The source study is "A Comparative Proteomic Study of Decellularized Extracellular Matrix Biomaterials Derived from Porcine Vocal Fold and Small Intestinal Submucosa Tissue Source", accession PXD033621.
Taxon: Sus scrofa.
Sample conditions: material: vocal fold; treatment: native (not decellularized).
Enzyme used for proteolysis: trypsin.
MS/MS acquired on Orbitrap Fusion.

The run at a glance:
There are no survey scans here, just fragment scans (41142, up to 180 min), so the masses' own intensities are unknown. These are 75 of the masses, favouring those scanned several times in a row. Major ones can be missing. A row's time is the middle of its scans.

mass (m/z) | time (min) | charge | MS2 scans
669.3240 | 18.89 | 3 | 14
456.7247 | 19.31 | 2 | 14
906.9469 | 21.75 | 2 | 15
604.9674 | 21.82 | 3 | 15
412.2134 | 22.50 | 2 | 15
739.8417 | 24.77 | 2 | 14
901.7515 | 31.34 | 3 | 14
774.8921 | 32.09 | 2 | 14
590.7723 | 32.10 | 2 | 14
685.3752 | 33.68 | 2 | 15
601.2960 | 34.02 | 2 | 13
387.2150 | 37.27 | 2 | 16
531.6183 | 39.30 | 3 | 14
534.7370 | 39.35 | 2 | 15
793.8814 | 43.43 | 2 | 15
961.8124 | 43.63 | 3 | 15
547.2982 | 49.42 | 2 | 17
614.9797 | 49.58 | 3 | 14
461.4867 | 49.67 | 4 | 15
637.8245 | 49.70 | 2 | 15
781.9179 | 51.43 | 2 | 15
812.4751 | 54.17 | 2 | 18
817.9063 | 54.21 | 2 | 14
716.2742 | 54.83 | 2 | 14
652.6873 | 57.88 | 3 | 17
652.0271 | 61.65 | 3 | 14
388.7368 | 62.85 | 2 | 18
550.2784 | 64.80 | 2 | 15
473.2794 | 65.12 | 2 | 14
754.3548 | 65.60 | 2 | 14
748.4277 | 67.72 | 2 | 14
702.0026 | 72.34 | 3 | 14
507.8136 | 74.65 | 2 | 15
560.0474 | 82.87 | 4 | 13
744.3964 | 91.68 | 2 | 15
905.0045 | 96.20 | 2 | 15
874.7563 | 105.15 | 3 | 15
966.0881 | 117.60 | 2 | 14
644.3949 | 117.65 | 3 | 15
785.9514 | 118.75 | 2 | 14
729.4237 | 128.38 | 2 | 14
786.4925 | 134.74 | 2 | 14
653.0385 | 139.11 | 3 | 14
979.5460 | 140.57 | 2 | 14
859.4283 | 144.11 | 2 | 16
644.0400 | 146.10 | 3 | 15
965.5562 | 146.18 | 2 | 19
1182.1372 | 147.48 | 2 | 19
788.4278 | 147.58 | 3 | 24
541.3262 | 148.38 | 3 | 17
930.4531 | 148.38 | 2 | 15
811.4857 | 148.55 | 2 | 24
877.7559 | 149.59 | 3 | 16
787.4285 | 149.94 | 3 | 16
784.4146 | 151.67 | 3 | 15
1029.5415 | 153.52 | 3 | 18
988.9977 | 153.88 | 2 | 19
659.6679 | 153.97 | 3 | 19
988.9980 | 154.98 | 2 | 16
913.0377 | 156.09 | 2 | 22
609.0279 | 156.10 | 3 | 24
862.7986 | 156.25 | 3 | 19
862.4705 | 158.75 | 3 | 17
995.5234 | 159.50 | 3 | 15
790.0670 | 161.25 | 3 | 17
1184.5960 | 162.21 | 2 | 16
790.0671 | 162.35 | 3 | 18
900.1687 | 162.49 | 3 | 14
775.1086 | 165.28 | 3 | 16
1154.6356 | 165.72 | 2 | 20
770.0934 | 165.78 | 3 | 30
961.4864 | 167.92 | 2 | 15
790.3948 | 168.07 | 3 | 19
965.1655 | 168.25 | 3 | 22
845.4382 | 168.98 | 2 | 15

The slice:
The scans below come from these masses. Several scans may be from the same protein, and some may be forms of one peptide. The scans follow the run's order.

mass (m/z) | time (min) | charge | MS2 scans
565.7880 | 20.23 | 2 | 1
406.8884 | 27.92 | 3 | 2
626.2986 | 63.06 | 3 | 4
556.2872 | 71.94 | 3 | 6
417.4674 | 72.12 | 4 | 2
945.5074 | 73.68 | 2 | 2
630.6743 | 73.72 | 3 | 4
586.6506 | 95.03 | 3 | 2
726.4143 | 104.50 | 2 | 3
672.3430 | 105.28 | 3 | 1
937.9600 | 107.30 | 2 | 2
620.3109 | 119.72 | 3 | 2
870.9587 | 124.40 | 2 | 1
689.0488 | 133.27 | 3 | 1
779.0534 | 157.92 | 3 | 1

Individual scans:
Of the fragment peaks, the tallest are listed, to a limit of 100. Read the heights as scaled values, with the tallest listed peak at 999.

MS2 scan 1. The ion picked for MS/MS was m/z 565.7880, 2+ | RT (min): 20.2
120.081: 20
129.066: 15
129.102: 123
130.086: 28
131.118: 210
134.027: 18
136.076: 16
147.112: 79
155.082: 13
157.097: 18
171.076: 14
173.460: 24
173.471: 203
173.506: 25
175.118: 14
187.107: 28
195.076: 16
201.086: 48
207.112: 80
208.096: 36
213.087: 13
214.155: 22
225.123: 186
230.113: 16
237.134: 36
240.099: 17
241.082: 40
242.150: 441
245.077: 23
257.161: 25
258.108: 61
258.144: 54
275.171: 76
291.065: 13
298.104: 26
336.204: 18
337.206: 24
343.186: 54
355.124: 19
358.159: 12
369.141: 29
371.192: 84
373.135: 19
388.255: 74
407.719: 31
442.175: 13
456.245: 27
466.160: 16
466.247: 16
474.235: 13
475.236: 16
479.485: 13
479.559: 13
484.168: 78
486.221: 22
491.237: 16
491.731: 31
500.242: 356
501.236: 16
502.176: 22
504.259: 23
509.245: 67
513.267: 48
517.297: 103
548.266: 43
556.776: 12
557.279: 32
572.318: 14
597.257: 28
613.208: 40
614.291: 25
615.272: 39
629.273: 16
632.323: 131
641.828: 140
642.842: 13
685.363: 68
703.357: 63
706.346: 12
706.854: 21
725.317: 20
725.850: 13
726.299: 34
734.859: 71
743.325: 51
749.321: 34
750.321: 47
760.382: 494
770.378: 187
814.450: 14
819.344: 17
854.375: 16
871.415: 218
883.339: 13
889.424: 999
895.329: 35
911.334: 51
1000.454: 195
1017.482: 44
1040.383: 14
Best match: IQEGADELQK, probability 0.99
Peaks accounted for:
* 129.066 = internal GA
* 129.102 = y1-H2O
* 130.086 = y1-NH3
* 147.112 = y1
* 214.155 = a2
* 225.123 = b2-NH3
* 230.113 = internal QE-CO
* 240.099 = internal QE-H2O
* 242.150 = b2
* 245.077 = internal DE
* 257.161 = y2-H2O
* 258.108 = internal QE
* 258.144 = y2-NH3
* 275.171 = y2
* 358.159 = internal DEL
* 371.192 = b3
* 373.135 = internal EGAD
* 388.255 = y3
* 486.221 = internal DELQ
* 500.242 = y9-H2O++
* 509.245 = y9++
* 517.297 = y4
* 557.279 = parent-NH3++
* 632.323 = y5
* 703.357 = y6
* 726.299 = b7-NH3
* 743.325 = b7
* 760.382 = y7
* 871.415 = y8-H2O
* 889.424 = y8
* 1000.454 = y9-NH3
* 1017.482 = y9

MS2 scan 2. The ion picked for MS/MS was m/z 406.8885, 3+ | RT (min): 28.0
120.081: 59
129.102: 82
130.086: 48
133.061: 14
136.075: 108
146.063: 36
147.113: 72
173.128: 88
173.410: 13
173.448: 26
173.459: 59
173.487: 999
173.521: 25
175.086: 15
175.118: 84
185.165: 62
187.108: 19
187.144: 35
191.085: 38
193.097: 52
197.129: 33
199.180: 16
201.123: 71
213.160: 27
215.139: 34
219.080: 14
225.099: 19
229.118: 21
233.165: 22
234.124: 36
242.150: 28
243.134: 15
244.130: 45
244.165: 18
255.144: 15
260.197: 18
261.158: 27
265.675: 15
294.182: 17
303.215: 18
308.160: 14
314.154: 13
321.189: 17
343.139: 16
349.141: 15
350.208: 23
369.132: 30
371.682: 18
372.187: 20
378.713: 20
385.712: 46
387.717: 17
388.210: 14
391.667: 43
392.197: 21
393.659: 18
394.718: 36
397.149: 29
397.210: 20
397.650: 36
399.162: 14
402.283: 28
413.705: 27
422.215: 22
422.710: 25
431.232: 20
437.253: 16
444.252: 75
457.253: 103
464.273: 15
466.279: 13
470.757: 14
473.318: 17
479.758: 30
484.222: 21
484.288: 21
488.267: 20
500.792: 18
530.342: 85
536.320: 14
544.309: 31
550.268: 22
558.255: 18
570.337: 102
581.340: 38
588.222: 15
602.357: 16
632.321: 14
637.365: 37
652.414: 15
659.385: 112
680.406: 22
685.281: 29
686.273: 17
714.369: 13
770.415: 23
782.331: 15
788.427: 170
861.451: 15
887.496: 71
Best match: MSLVEEGAVKR, probability 0.99
Peaks accounted for:
* 175.118 = y1
* 191.085 = a2
* 219.080 = b2
* 265.675 = y5++
* 303.215 = y2
* 314.154 = b3-H2O
* 321.189 = y6-H2O++
* 385.712 = y7-H2O++
* 394.718 = y7++
* 402.283 = y3
* 431.232 = b4
* 444.252 = y8++
* 473.318 = y4
* 500.792 = y9++
* 530.342 = y5
* 544.309 = y10++
* 659.385 = y6
* 770.415 = y7-H2O
* 788.427 = y7
* 887.496 = y8

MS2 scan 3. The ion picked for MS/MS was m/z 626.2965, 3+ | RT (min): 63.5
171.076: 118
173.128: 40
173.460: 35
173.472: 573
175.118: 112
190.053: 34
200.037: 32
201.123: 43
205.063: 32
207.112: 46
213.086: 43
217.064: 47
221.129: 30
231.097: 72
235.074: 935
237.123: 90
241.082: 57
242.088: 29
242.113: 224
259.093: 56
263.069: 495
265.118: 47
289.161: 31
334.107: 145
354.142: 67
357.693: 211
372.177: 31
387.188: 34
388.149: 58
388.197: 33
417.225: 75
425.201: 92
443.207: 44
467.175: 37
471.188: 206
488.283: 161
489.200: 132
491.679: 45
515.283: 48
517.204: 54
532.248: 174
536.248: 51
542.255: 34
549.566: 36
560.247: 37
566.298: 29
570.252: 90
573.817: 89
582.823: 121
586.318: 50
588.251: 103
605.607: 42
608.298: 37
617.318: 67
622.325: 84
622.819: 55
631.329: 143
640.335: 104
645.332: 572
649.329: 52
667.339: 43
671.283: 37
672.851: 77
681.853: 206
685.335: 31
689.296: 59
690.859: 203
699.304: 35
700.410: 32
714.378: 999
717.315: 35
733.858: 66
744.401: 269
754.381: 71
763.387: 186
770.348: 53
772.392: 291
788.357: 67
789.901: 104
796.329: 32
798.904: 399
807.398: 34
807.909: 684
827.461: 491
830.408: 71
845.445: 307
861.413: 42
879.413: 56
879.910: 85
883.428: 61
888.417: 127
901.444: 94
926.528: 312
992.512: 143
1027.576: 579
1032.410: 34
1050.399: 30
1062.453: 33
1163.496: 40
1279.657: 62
Best match: TC(+58.01)AYTN(+0.98)HTVLPEALER, probability 0.99
Peaks accounted for:
* 173.128 = internal TV-CO
* 175.118 = y1
* 201.123 = internal TV
* 235.074 = a2
* 237.123 = internal YT-CO
* 263.069 = b2
* 265.118 = internal YT
* 334.107 = b3
* 354.142 = internal TN(+0.98)H
* 357.693 = y6++
* 467.175 = b8-H2O++
* 488.283 = y4
* 517.204 = b9-NH3++
* 573.817 = y10-H2O++
* 582.823 = y10++
* 631.329 = y11-H2O++
* 640.335 = y11++
* 681.853 = y12-H2O++
* 690.859 = y12++
* 714.378 = y6
* 763.387 = y13-H2O++
* 772.392 = y13++
* 798.904 = y14-H2O++
* 807.909 = y14++
* 827.461 = y7
* 879.413 = y15-H2O++
* 879.910 = y15-NH3++
* 888.417 = y15++
* 926.528 = y8
* 1027.576 = y9
* 1032.410 = b9-H2O
* 1163.496 = b10
* 1279.657 = y11

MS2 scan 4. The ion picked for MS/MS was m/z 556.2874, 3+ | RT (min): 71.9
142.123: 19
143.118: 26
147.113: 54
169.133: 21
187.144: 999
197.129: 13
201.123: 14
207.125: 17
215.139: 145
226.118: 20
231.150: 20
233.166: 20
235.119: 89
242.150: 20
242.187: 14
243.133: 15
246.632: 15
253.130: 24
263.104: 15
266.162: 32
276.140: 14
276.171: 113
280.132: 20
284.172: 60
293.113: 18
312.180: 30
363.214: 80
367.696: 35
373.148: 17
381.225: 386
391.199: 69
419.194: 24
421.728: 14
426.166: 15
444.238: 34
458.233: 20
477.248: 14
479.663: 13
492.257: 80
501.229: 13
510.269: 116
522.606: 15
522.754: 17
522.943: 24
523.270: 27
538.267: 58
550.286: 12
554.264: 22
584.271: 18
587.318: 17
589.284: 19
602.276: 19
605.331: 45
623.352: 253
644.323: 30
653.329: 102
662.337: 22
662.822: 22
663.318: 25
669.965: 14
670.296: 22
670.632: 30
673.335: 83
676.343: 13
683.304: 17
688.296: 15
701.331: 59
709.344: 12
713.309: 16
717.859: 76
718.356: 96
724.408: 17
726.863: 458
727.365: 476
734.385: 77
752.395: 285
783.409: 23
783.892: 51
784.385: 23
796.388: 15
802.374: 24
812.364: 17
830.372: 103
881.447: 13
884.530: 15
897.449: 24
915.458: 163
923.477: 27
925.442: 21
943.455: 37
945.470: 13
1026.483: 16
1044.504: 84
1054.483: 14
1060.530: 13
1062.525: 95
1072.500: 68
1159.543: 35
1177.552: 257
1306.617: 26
Best match: TIFKDFYELEPHK, probability 0.99
Peaks accounted for:
* 147.113 = y1
* 187.144 = a2
* 197.129 = b2-H2O
* 207.125 = internal PH-CO
* 215.139 = b2
* 235.119 = internal PH
* 243.133 = internal EL
* 246.632 = y4-H2O++
* 263.104 = internal DF
* 266.162 = y2-H2O
* 276.171 = internal FK
* 284.172 = y2
* 293.113 = internal YE
* 312.180 = y5++
* 363.214 = y3-H2O
* 367.696 = b6-H2O++
* 381.225 = y3
* 391.199 = internal FKD
* 426.166 = internal DFY
* 458.233 = b7++
* 477.248 = internal LEPH
* 492.257 = y4-H2O
* 510.269 = y4
* 522.606 = y12+++
* 522.754 = b8++
* 522.943 = y12+++ isotope
* 538.267 = internal FKDF
* 550.286 = parent-H2O+++
* 554.264 = internal KDFY
* 587.318 = b5-H2O
* 589.284 = y9++
* 605.331 = b5
* 623.352 = y5
* 644.323 = y10-H2O++
* 653.329 = y10++
* 717.859 = y11-H2O++
* 718.356 = y11-NH3++
* 724.408 = a6
* 726.863 = y11++
* 727.365 = y11++ isotope
* 734.385 = b6-H2O
* 752.395 = b6
* 783.409 = y12++
* 897.449 = b7-H2O
* 915.458 = b7
* 1044.504 = b8
* 1062.525 = y8
* 1159.543 = y9-H2O
* 1177.552 = y9

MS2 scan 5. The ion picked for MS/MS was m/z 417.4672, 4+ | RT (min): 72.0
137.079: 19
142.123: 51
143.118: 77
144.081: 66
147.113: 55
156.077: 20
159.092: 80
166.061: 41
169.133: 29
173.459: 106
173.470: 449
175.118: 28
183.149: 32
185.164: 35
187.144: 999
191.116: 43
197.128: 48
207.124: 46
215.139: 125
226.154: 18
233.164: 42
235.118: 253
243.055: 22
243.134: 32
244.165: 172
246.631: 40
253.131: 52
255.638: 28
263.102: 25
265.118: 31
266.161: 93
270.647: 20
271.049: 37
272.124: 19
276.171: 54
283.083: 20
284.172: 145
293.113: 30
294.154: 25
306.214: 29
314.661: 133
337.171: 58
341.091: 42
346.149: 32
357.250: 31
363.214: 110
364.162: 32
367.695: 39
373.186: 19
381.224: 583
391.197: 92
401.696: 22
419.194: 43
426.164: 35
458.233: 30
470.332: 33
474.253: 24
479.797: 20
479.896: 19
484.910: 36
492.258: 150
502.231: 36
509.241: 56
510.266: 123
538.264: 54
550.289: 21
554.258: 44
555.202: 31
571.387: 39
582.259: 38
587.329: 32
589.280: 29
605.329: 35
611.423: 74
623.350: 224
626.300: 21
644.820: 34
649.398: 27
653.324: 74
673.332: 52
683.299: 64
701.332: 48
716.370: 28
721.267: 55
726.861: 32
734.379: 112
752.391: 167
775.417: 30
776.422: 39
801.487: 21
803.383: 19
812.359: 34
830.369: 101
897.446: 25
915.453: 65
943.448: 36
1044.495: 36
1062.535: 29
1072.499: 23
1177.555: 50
Same neutral mass as scan 4, at another charge and at about the same time. Shared peaks include that scan's y2, y3, y4, y5, y9, y9++, y10++ and y11++.
Best match: TIFKDFYELEPHK, probability 0.99
Peaks accounted for:
* 147.113 = y1
* 187.144 = a2
* 191.116 = y3++
* 197.128 = b2-H2O
* 207.124 = internal PH-CO
* 215.139 = b2
* 235.118 = internal PH
* 243.134 = internal EL
* 246.631 = y4-H2O++
* 255.638 = y4++
* 263.102 = internal DF
* 265.118 = internal YE-CO
* 266.161 = y2-H2O
* 276.171 = internal FK
* 284.172 = y2
* 293.113 = internal YE
* 346.149 = internal EPH-H2O
* 363.214 = y3-H2O
* 364.162 = internal EPH
* 367.695 = b6-H2O++
* 381.224 = y3
* 391.197 = internal FKD
* 426.164 = internal DFY
* 458.233 = b7++
* 484.910 = y11+++
* 492.258 = y4-H2O
* 510.266 = y4
* 538.264 = internal FKDF
* 554.258 = internal KDFY
* 589.280 = y9++
* 605.329 = b5
* 623.350 = y5
* 644.820 = y10-NH3++
* 653.324 = y10++
* 726.861 = y11++
* 752.391 = b6
* 897.446 = b7-H2O
* 915.453 = b7
* 1044.495 = b8
* 1177.555 = y9

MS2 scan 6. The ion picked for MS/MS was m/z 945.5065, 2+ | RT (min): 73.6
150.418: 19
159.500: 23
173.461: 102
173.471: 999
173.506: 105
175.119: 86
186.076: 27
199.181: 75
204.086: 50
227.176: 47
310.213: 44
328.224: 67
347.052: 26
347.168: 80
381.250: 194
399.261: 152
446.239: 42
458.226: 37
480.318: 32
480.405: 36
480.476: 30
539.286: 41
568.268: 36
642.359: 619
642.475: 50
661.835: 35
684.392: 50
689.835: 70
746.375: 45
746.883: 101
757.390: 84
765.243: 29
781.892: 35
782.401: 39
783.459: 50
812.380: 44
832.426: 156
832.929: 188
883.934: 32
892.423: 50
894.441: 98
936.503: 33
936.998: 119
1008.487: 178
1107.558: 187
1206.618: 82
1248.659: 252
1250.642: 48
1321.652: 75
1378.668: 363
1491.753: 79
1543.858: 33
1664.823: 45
Best match: LITAIGDVVNHDPVVGDR, probability 0.99
Peaks accounted for:
* 175.119 = y1
* 199.181 = a2
* 227.176 = b2
* 310.213 = b3-H2O
* 328.224 = b3
* 347.168 = y3
* 381.250 = b4-H2O
* 399.261 = b4
* 446.239 = y4
* 642.359 = y6
* 684.392 = b7
* 689.835 = y13++
* 746.375 = y14++
* 757.390 = y7
* 781.892 = y15++
* 783.459 = b8
* 832.426 = y16++
* 832.929 = y16++ isotope
* 894.441 = y8
* 936.503 = parent-H2O++
* 936.998 = parent-NH3++
* 1008.487 = y9
* 1107.558 = y10
* 1206.618 = y11
* 1248.659 = b12
* 1321.652 = y12
* 1378.668 = y13
* 1491.753 = y14
* 1543.858 = b15

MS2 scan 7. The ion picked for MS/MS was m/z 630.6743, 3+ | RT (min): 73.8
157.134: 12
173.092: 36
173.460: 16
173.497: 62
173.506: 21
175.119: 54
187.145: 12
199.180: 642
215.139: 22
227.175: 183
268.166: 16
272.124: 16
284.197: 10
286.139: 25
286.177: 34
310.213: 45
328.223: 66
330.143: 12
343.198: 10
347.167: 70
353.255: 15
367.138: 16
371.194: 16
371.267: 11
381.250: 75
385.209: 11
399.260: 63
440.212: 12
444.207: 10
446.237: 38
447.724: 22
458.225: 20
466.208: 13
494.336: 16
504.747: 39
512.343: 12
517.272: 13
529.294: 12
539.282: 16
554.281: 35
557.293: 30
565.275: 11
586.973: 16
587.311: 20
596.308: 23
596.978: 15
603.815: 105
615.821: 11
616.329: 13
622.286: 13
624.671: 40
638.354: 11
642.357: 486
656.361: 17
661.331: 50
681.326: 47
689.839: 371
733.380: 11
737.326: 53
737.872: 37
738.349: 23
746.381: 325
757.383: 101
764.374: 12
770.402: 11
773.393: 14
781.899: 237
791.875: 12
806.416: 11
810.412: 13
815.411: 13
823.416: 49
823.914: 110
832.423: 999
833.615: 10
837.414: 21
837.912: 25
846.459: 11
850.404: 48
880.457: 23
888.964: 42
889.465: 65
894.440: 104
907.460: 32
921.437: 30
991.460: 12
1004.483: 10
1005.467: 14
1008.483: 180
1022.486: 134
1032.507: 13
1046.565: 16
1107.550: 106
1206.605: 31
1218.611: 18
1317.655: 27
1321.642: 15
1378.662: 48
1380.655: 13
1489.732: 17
The same neutral mass as scan 6, in a different charge state and at about the same time. The peaks in common include that scan's y9, y10, y12, y13, y13++, y14++, y15++ and y16++.
Best match: LITAIGDVVNHDPVVGDR, probability 0.99
Peaks accounted for:
* 173.092 = internal TA
* 175.119 = y1
* 187.145 = internal IT-CO
* 199.180 = a2
* 215.139 = internal IT
* 227.175 = b2
* 268.166 = internal ITA-H2O
* 272.124 = internal GDV
* 286.139 = internal IGD
* 286.177 = internal ITA
* 310.213 = b3-H2O
* 328.223 = b3
* 330.143 = y3-NH3
* 343.198 = internal TAIG
* 347.167 = y3
* 367.138 = internal NHD
* 371.194 = internal GDVV
* 371.267 = a4
* 381.250 = b4-H2O
* 385.209 = internal IGDV
* 399.260 = b4
* 446.237 = y4
* 447.724 = y8++
* 466.208 = internal VNHD
* 494.336 = b5-H2O
* 504.747 = y9++
* 512.343 = b5
* 554.281 = y10++
* 603.815 = y11++
* 615.821 = b12-H2O++
* 624.671 = parent-H2O+++
* 642.357 = y6
* 661.331 = y12++
* 681.326 = y13-NH3++
* 689.839 = y13++
* 737.872 = y14-NH3++
* 746.381 = y14++
* 757.383 = y7
* 773.393 = y15-NH3++
* 781.899 = y15++
* 823.416 = y16-H2O++
* 823.914 = y16-NH3++
* 832.423 = y16++
* 880.457 = y17-NH3++
* 888.964 = y17++
* 889.465 = y17++ isotope
* 894.440 = y8
* 991.460 = y9-NH3
* 1008.483 = y9
* 1107.550 = y10
* 1321.642 = y12
* 1378.662 = y13

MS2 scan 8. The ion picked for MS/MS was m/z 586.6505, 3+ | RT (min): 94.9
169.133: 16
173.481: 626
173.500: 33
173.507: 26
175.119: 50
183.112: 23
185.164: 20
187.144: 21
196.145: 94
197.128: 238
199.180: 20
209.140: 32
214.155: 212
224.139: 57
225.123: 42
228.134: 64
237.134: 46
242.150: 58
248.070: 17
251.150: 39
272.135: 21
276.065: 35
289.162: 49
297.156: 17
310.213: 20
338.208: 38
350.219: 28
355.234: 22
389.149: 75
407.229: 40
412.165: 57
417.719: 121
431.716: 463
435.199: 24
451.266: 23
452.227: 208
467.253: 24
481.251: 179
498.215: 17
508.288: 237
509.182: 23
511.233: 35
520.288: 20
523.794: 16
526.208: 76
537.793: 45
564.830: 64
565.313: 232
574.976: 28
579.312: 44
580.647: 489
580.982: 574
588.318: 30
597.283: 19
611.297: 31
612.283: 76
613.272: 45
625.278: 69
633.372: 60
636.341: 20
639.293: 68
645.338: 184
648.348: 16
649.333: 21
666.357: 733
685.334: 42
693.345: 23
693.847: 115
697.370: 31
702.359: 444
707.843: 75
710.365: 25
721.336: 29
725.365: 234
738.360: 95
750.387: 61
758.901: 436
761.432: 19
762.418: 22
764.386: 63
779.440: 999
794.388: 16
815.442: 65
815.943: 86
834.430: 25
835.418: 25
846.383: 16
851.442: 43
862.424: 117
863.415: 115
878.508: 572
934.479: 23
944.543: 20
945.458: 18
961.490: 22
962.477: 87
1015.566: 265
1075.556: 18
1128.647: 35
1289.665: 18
Best match: QLLNC(+58.01)LHVITLYNR, probability 0.99
Peaks accounted for:
* 175.119 = y1
* 209.140 = internal HV-CO
* 214.155 = a2
* 224.139 = b2-H2O
* 225.123 = b2-NH3
* 228.134 = internal LN
* 237.134 = internal HV
* 242.150 = b2
* 248.070 = internal NC(+58.01)-CO
* 251.150 = internal LH
* 272.135 = y2-NH3
* 276.065 = internal NC(+58.01)
* 289.162 = y2
* 338.208 = b3-NH3
* 350.219 = internal LHV
* 355.234 = b3
* 389.149 = internal LNC(+58.01)
* 412.165 = internal C(+58.01)LH
* 431.716 = b7-H2O++
* 435.199 = y3-NH3
* 451.266 = b4-H2O
* 452.227 = y3
* 481.251 = b8-H2O++
* 508.288 = y8++
* 511.233 = internal C(+58.01)LHV
* 526.208 = internal NC(+58.01)LH
* 537.793 = b9-H2O++
* 564.830 = y9++
* 565.313 = y4
* 580.647 = parent-H2O+++
* 580.982 = parent-H2O+++ isotope
* 588.318 = b10-H2O++
* 612.283 = b5-H2O
* 645.338 = y10++
* 648.348 = y5-H2O
* 649.333 = y5-NH3
* 666.357 = y5
* 693.847 = y11-NH3++
* 702.359 = y11++
* 725.365 = b6-H2O
* 750.387 = y12-NH3++
* 758.901 = y12++
* 761.432 = y6-H2O
* 762.418 = y6-NH3
* 779.440 = y6
* 815.442 = y13++
* 815.943 = y13++ isotope
* 862.424 = b7-H2O
* 863.415 = b7-NH3
* 878.508 = y7
* 961.490 = b8-H2O
* 962.477 = b8-NH3
* 1015.566 = y8
* 1075.556 = b9-NH3
* 1128.647 = y9
* 1289.665 = y10

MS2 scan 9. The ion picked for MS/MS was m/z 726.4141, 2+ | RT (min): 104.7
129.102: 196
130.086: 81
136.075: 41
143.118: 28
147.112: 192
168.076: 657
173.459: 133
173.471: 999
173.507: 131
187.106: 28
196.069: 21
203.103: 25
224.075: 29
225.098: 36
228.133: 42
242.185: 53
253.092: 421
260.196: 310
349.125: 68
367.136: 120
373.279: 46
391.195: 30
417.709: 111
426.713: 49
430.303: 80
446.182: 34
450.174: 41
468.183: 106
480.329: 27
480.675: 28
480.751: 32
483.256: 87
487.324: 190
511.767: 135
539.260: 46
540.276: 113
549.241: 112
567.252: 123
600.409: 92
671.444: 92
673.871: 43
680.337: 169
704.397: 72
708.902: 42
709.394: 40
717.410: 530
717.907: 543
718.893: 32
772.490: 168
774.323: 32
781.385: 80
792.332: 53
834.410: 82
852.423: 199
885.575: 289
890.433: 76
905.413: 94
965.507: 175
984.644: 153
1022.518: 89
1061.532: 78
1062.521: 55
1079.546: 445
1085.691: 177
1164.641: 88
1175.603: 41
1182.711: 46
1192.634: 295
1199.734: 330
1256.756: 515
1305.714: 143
Best match: no peptide assigned

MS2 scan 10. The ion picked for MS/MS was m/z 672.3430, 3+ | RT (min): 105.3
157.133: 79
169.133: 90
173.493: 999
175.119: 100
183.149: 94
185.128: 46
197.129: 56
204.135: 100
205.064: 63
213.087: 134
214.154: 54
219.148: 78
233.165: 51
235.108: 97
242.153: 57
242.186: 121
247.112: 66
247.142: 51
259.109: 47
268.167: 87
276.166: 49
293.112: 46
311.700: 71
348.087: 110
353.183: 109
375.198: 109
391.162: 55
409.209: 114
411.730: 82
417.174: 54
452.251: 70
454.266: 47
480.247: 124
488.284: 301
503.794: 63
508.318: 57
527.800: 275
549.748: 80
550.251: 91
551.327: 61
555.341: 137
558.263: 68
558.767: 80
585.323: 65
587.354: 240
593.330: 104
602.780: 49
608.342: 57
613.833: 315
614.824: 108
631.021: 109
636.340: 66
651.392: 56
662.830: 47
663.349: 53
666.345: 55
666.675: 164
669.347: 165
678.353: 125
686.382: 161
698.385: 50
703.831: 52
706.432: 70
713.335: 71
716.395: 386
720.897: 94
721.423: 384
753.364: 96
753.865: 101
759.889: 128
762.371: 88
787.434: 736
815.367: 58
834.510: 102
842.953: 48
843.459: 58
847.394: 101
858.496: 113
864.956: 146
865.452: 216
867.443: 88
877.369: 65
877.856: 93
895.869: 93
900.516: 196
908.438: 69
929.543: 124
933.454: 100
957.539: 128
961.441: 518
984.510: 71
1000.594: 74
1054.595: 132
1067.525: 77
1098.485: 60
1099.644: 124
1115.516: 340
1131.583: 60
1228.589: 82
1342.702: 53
Best match: RWLVMC(+58.01)NPGLAEVIAER, probability 0.99
Peaks accounted for:
* 175.119 = y1
* 268.167 = internal PGL
* 375.198 = y3
* 488.284 = y4
* 527.800 = y10++
* 549.748 = b9-NH3++
* 550.251 = b9-NH3++ isotope
* 555.341 = b4
* 558.263 = b9++
* 558.767 = b9++ isotope
* 587.354 = y5
* 666.345 = parent-H2O+++
* 666.675 = parent-NH3+++
* 686.382 = b5
* 698.385 = y6-H2O
* 716.395 = y6
* 787.434 = y7
* 847.394 = b6
* 900.516 = y8
* 957.539 = y9
* 961.441 = b7
* 1054.595 = y10
* 1098.485 = b9-NH3
* 1115.516 = b9
* 1228.589 = b10

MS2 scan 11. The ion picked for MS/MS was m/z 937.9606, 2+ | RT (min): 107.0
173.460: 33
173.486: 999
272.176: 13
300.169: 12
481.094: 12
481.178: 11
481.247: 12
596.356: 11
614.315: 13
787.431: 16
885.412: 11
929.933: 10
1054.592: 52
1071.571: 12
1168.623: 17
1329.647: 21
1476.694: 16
Best match: WLVM(+15.99)C(+58.01)NPGLAEVIAER, probability 0.90
Peaks accounted for:
* 272.176 = a2
* 300.169 = b2
* 787.431 = y7
* 1054.592 = y10
* 1168.623 = y11
* 1329.647 = y12
* 1476.694 = y13

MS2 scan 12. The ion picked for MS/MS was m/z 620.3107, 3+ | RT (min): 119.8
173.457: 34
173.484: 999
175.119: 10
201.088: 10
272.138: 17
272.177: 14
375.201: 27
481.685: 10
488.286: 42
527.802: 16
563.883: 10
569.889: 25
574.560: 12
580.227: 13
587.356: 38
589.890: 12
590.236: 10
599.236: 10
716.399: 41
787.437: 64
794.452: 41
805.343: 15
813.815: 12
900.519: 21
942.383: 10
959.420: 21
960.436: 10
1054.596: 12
Against scan 10, the neutral mass is about 156.10 Da lighter. The peaks in common include scan 10's y3, y4, y5, y6, y7, y8, y10 and y10++. Shifted by that mass: scan 10's b7 to 805.343 (b6 here), b9 to 959.420 (b8 here).
Best match: WLVMC(+58.01)NPGLAEVIAER, probability 0.99
Peaks accounted for:
* 175.119 = y1
* 272.177 = a2
* 375.201 = y3
* 488.286 = y4
* 527.802 = y10++
* 587.356 = y5
* 716.399 = y6
* 787.437 = y7
* 805.343 = b6
* 900.519 = y8
* 942.383 = b8-NH3
* 959.420 = b8
* 1054.596 = y10

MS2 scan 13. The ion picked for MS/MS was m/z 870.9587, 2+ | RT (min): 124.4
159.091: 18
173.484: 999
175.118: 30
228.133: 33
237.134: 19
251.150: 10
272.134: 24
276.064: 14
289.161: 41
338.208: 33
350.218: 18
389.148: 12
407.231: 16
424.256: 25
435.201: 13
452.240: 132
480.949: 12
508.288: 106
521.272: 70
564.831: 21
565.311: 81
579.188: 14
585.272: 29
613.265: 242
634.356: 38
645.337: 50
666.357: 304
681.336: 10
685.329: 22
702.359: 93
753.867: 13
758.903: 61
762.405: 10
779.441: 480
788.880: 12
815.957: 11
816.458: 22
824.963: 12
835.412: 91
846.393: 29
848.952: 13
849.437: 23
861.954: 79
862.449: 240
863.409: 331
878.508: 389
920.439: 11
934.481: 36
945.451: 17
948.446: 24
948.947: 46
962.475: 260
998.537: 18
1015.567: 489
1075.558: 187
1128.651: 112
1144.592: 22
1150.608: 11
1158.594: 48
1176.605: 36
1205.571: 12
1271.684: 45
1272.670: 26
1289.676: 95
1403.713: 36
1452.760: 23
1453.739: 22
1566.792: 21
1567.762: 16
Compared with scan 8, this peptide measures about 17.03 Da lighter. Shared peaks include scan 8's y6, y7, y8, y8++, y9, y9++, y11++ and y12++. Shifted by that mass: scan 8's b3 to 338.208.
Best match: (-17.03)-QLLNC(+58.01)LHVITLYNR, probability 0.99
Peaks accounted for:
* 175.118 = y1
* 228.133 = internal LN
* 237.134 = internal HV
* 251.150 = internal LH
* 272.134 = y2-NH3
* 276.064 = internal NC(+58.01)
* 289.161 = y2
* 338.208 = b3
* 350.218 = internal LHV
* 389.148 = internal LNC(+58.01)
* 435.201 = y3-NH3
* 508.288 = y8++
* 564.831 = y9++
* 565.311 = y4
* 585.272 = a5
* 613.265 = b5
* 666.357 = y5
* 702.359 = y11++
* 758.903 = y12++
* 779.441 = y6
* 835.412 = a7
* 861.954 = parent-H2O++
* 862.449 = parent-NH3++
* 863.409 = b7
* 878.508 = y7
* 934.481 = a8
* 945.451 = b8-NH3
* 962.475 = b8
* 998.537 = y8-NH3
* 1015.567 = y8
* 1075.558 = b9
* 1128.651 = y9
* 1158.594 = b10-H2O
* 1176.605 = b10
* 1271.684 = b11-H2O
* 1272.670 = b11-NH3
* 1403.713 = y11
* 1452.760 = b12
* 1566.792 = b13

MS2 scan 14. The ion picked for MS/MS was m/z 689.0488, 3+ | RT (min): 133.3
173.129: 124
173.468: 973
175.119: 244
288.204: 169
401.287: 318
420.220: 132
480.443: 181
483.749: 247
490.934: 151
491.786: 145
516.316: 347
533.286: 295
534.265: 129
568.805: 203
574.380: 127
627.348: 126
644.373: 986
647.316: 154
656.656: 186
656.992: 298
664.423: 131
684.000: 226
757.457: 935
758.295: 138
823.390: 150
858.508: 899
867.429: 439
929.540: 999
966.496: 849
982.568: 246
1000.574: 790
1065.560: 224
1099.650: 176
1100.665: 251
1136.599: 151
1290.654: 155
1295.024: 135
Best match: LK(+58.01)QEYFVVAATLQDIIR, probability 0.70
Peaks accounted for:
* 175.119 = y1
* 288.204 = y2
* 401.287 = y3
* 483.749 = b7++
* 491.786 = y9-H2O++
* 516.316 = y4
* 533.286 = b8++
* 568.805 = b9++
* 627.348 = y5-NH3
* 644.373 = y5
* 757.457 = y6
* 858.508 = y7
* 867.429 = b6
* 929.540 = y8
* 966.496 = b7
* 982.568 = y9-H2O
* 1000.574 = y9
* 1065.560 = b8
* 1099.650 = y10
* 1136.599 = b9
* 1290.654 = b11-H2O

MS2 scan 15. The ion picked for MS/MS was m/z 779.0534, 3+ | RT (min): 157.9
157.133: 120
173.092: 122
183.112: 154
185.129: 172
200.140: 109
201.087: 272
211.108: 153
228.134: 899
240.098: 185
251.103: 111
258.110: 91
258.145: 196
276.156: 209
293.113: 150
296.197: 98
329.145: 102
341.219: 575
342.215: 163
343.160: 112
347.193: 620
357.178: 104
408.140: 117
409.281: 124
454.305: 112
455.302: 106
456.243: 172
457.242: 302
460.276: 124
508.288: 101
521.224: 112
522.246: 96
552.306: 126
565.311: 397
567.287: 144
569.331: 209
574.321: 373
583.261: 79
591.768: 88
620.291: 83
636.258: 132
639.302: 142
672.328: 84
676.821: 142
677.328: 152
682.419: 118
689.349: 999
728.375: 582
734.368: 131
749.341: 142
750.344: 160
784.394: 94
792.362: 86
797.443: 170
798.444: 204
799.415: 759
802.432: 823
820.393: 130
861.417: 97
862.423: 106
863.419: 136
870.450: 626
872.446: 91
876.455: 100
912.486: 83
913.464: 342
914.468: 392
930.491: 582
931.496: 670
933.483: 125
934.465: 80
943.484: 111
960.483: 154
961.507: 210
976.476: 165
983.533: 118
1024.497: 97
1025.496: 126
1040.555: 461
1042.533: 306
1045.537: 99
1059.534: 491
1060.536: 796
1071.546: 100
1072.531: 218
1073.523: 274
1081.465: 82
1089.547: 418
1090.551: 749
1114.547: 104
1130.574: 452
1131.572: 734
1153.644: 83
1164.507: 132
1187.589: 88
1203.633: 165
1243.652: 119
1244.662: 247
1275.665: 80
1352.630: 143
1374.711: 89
Best match: LAAC(+58.01)FLDSMATLGLAAYGYGIR, probability 0.99
Peaks accounted for:
* 157.133 = a2
* 185.129 = b2
* 508.288 = y4
* 565.311 = y5
* 677.328 = b6
* 728.375 = y6
* 792.362 = b7
* 799.415 = y7
* 870.450 = y8
* 983.533 = y9
* 1040.555 = y10
* 1081.465 = b10
* 1153.644 = y11
* 1164.507 = b11-H2O
* 1352.630 = b13
Probable second peptide in the scan: LNLLDLDYELAEQLDNIAEK, 3+, precursor 778.07. Ions: b2 228.134, y2 276.156, b3 341.219, y3 347.193, b4 454.305, y4 460.276, b5 569.331, y5 574.321, b6 682.419, y6 689.349, b7 797.443, y7 802.432, y8 930.491, y9 1059.534, b9 1089.547, y10 1130.574, y11 1243.652

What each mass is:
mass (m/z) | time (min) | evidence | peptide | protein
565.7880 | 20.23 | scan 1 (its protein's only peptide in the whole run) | IQEGADELQK | ARF4 (rests on one peptide)
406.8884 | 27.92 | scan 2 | MSLVEEGAVKR | Alpha-1,4 glucan phosphorylase (A0A8D0SYG6)
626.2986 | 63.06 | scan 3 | TC(+58.01)AYTN(+0.98)HTVLPEALER | Alpha-1,4 glucan phosphorylase (A0A8D0SYG6)
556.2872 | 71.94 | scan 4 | TIFKDFYELEPHK | Alpha-1,4 glucan phosphorylase (A0A8D0SYG6)
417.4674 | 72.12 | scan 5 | TIFKDFYELEPHK | Alpha-1,4 glucan phosphorylase (A0A8D0SYG6)
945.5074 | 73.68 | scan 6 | LITAIGDVVNHDPVVGDR | Alpha-1,4 glucan phosphorylase (A0A8D0SYG6)
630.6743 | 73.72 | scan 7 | LITAIGDVVNHDPVVGDR | Alpha-1,4 glucan phosphorylase (A0A8D0SYG6)
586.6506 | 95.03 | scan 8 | QLLNC(+58.01)LHVITLYNR | Alpha-1,4 glucan phosphorylase (A0A8D0SYG6)
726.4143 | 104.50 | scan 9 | not assigned | -
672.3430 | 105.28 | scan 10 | RWLVMC(+58.01)NPGLAEVIAER | Alpha-1,4 glucan phosphorylase (A0A8D0SYG6)
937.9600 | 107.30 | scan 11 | WLVM(+15.99)C(+58.01)NPGLAEVIAER | Alpha-1,4 glucan phosphorylase (A0A8D0SYG6)
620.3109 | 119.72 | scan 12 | WLVMC(+58.01)NPGLAEVIAER | Alpha-1,4 glucan phosphorylase (A0A8D0SYG6)
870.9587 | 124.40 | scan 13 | (-17.03)-QLLNC(+58.01)LHVITLYNR | Alpha-1,4 glucan phosphorylase (A0A8D0SYG6)
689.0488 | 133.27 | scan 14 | LK(+58.01)QEYFVVAATLQDIIR (uncertain) | Alpha-1,4 glucan phosphorylase (A0A8D0SYG6), if the peptide is right
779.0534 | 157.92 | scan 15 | LAAC(+58.01)FLDSMATLGLAAYGYGIR | Alpha-1,4 glucan phosphorylase (A0A8D0SYG6)

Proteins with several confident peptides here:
- Scans 2, 3, 4, 5, 6, 7, 8, 10, 11, 12, 13 and 15: 8 peptides of Alpha-1,4 glucan phosphorylase (A0A8D0SYG6). These scans cover residues 146-167, 378-393, 435-445, 473-485, 497-513, 583-596 and 629-646 of its 848 residues. Scan 14 may belong here too.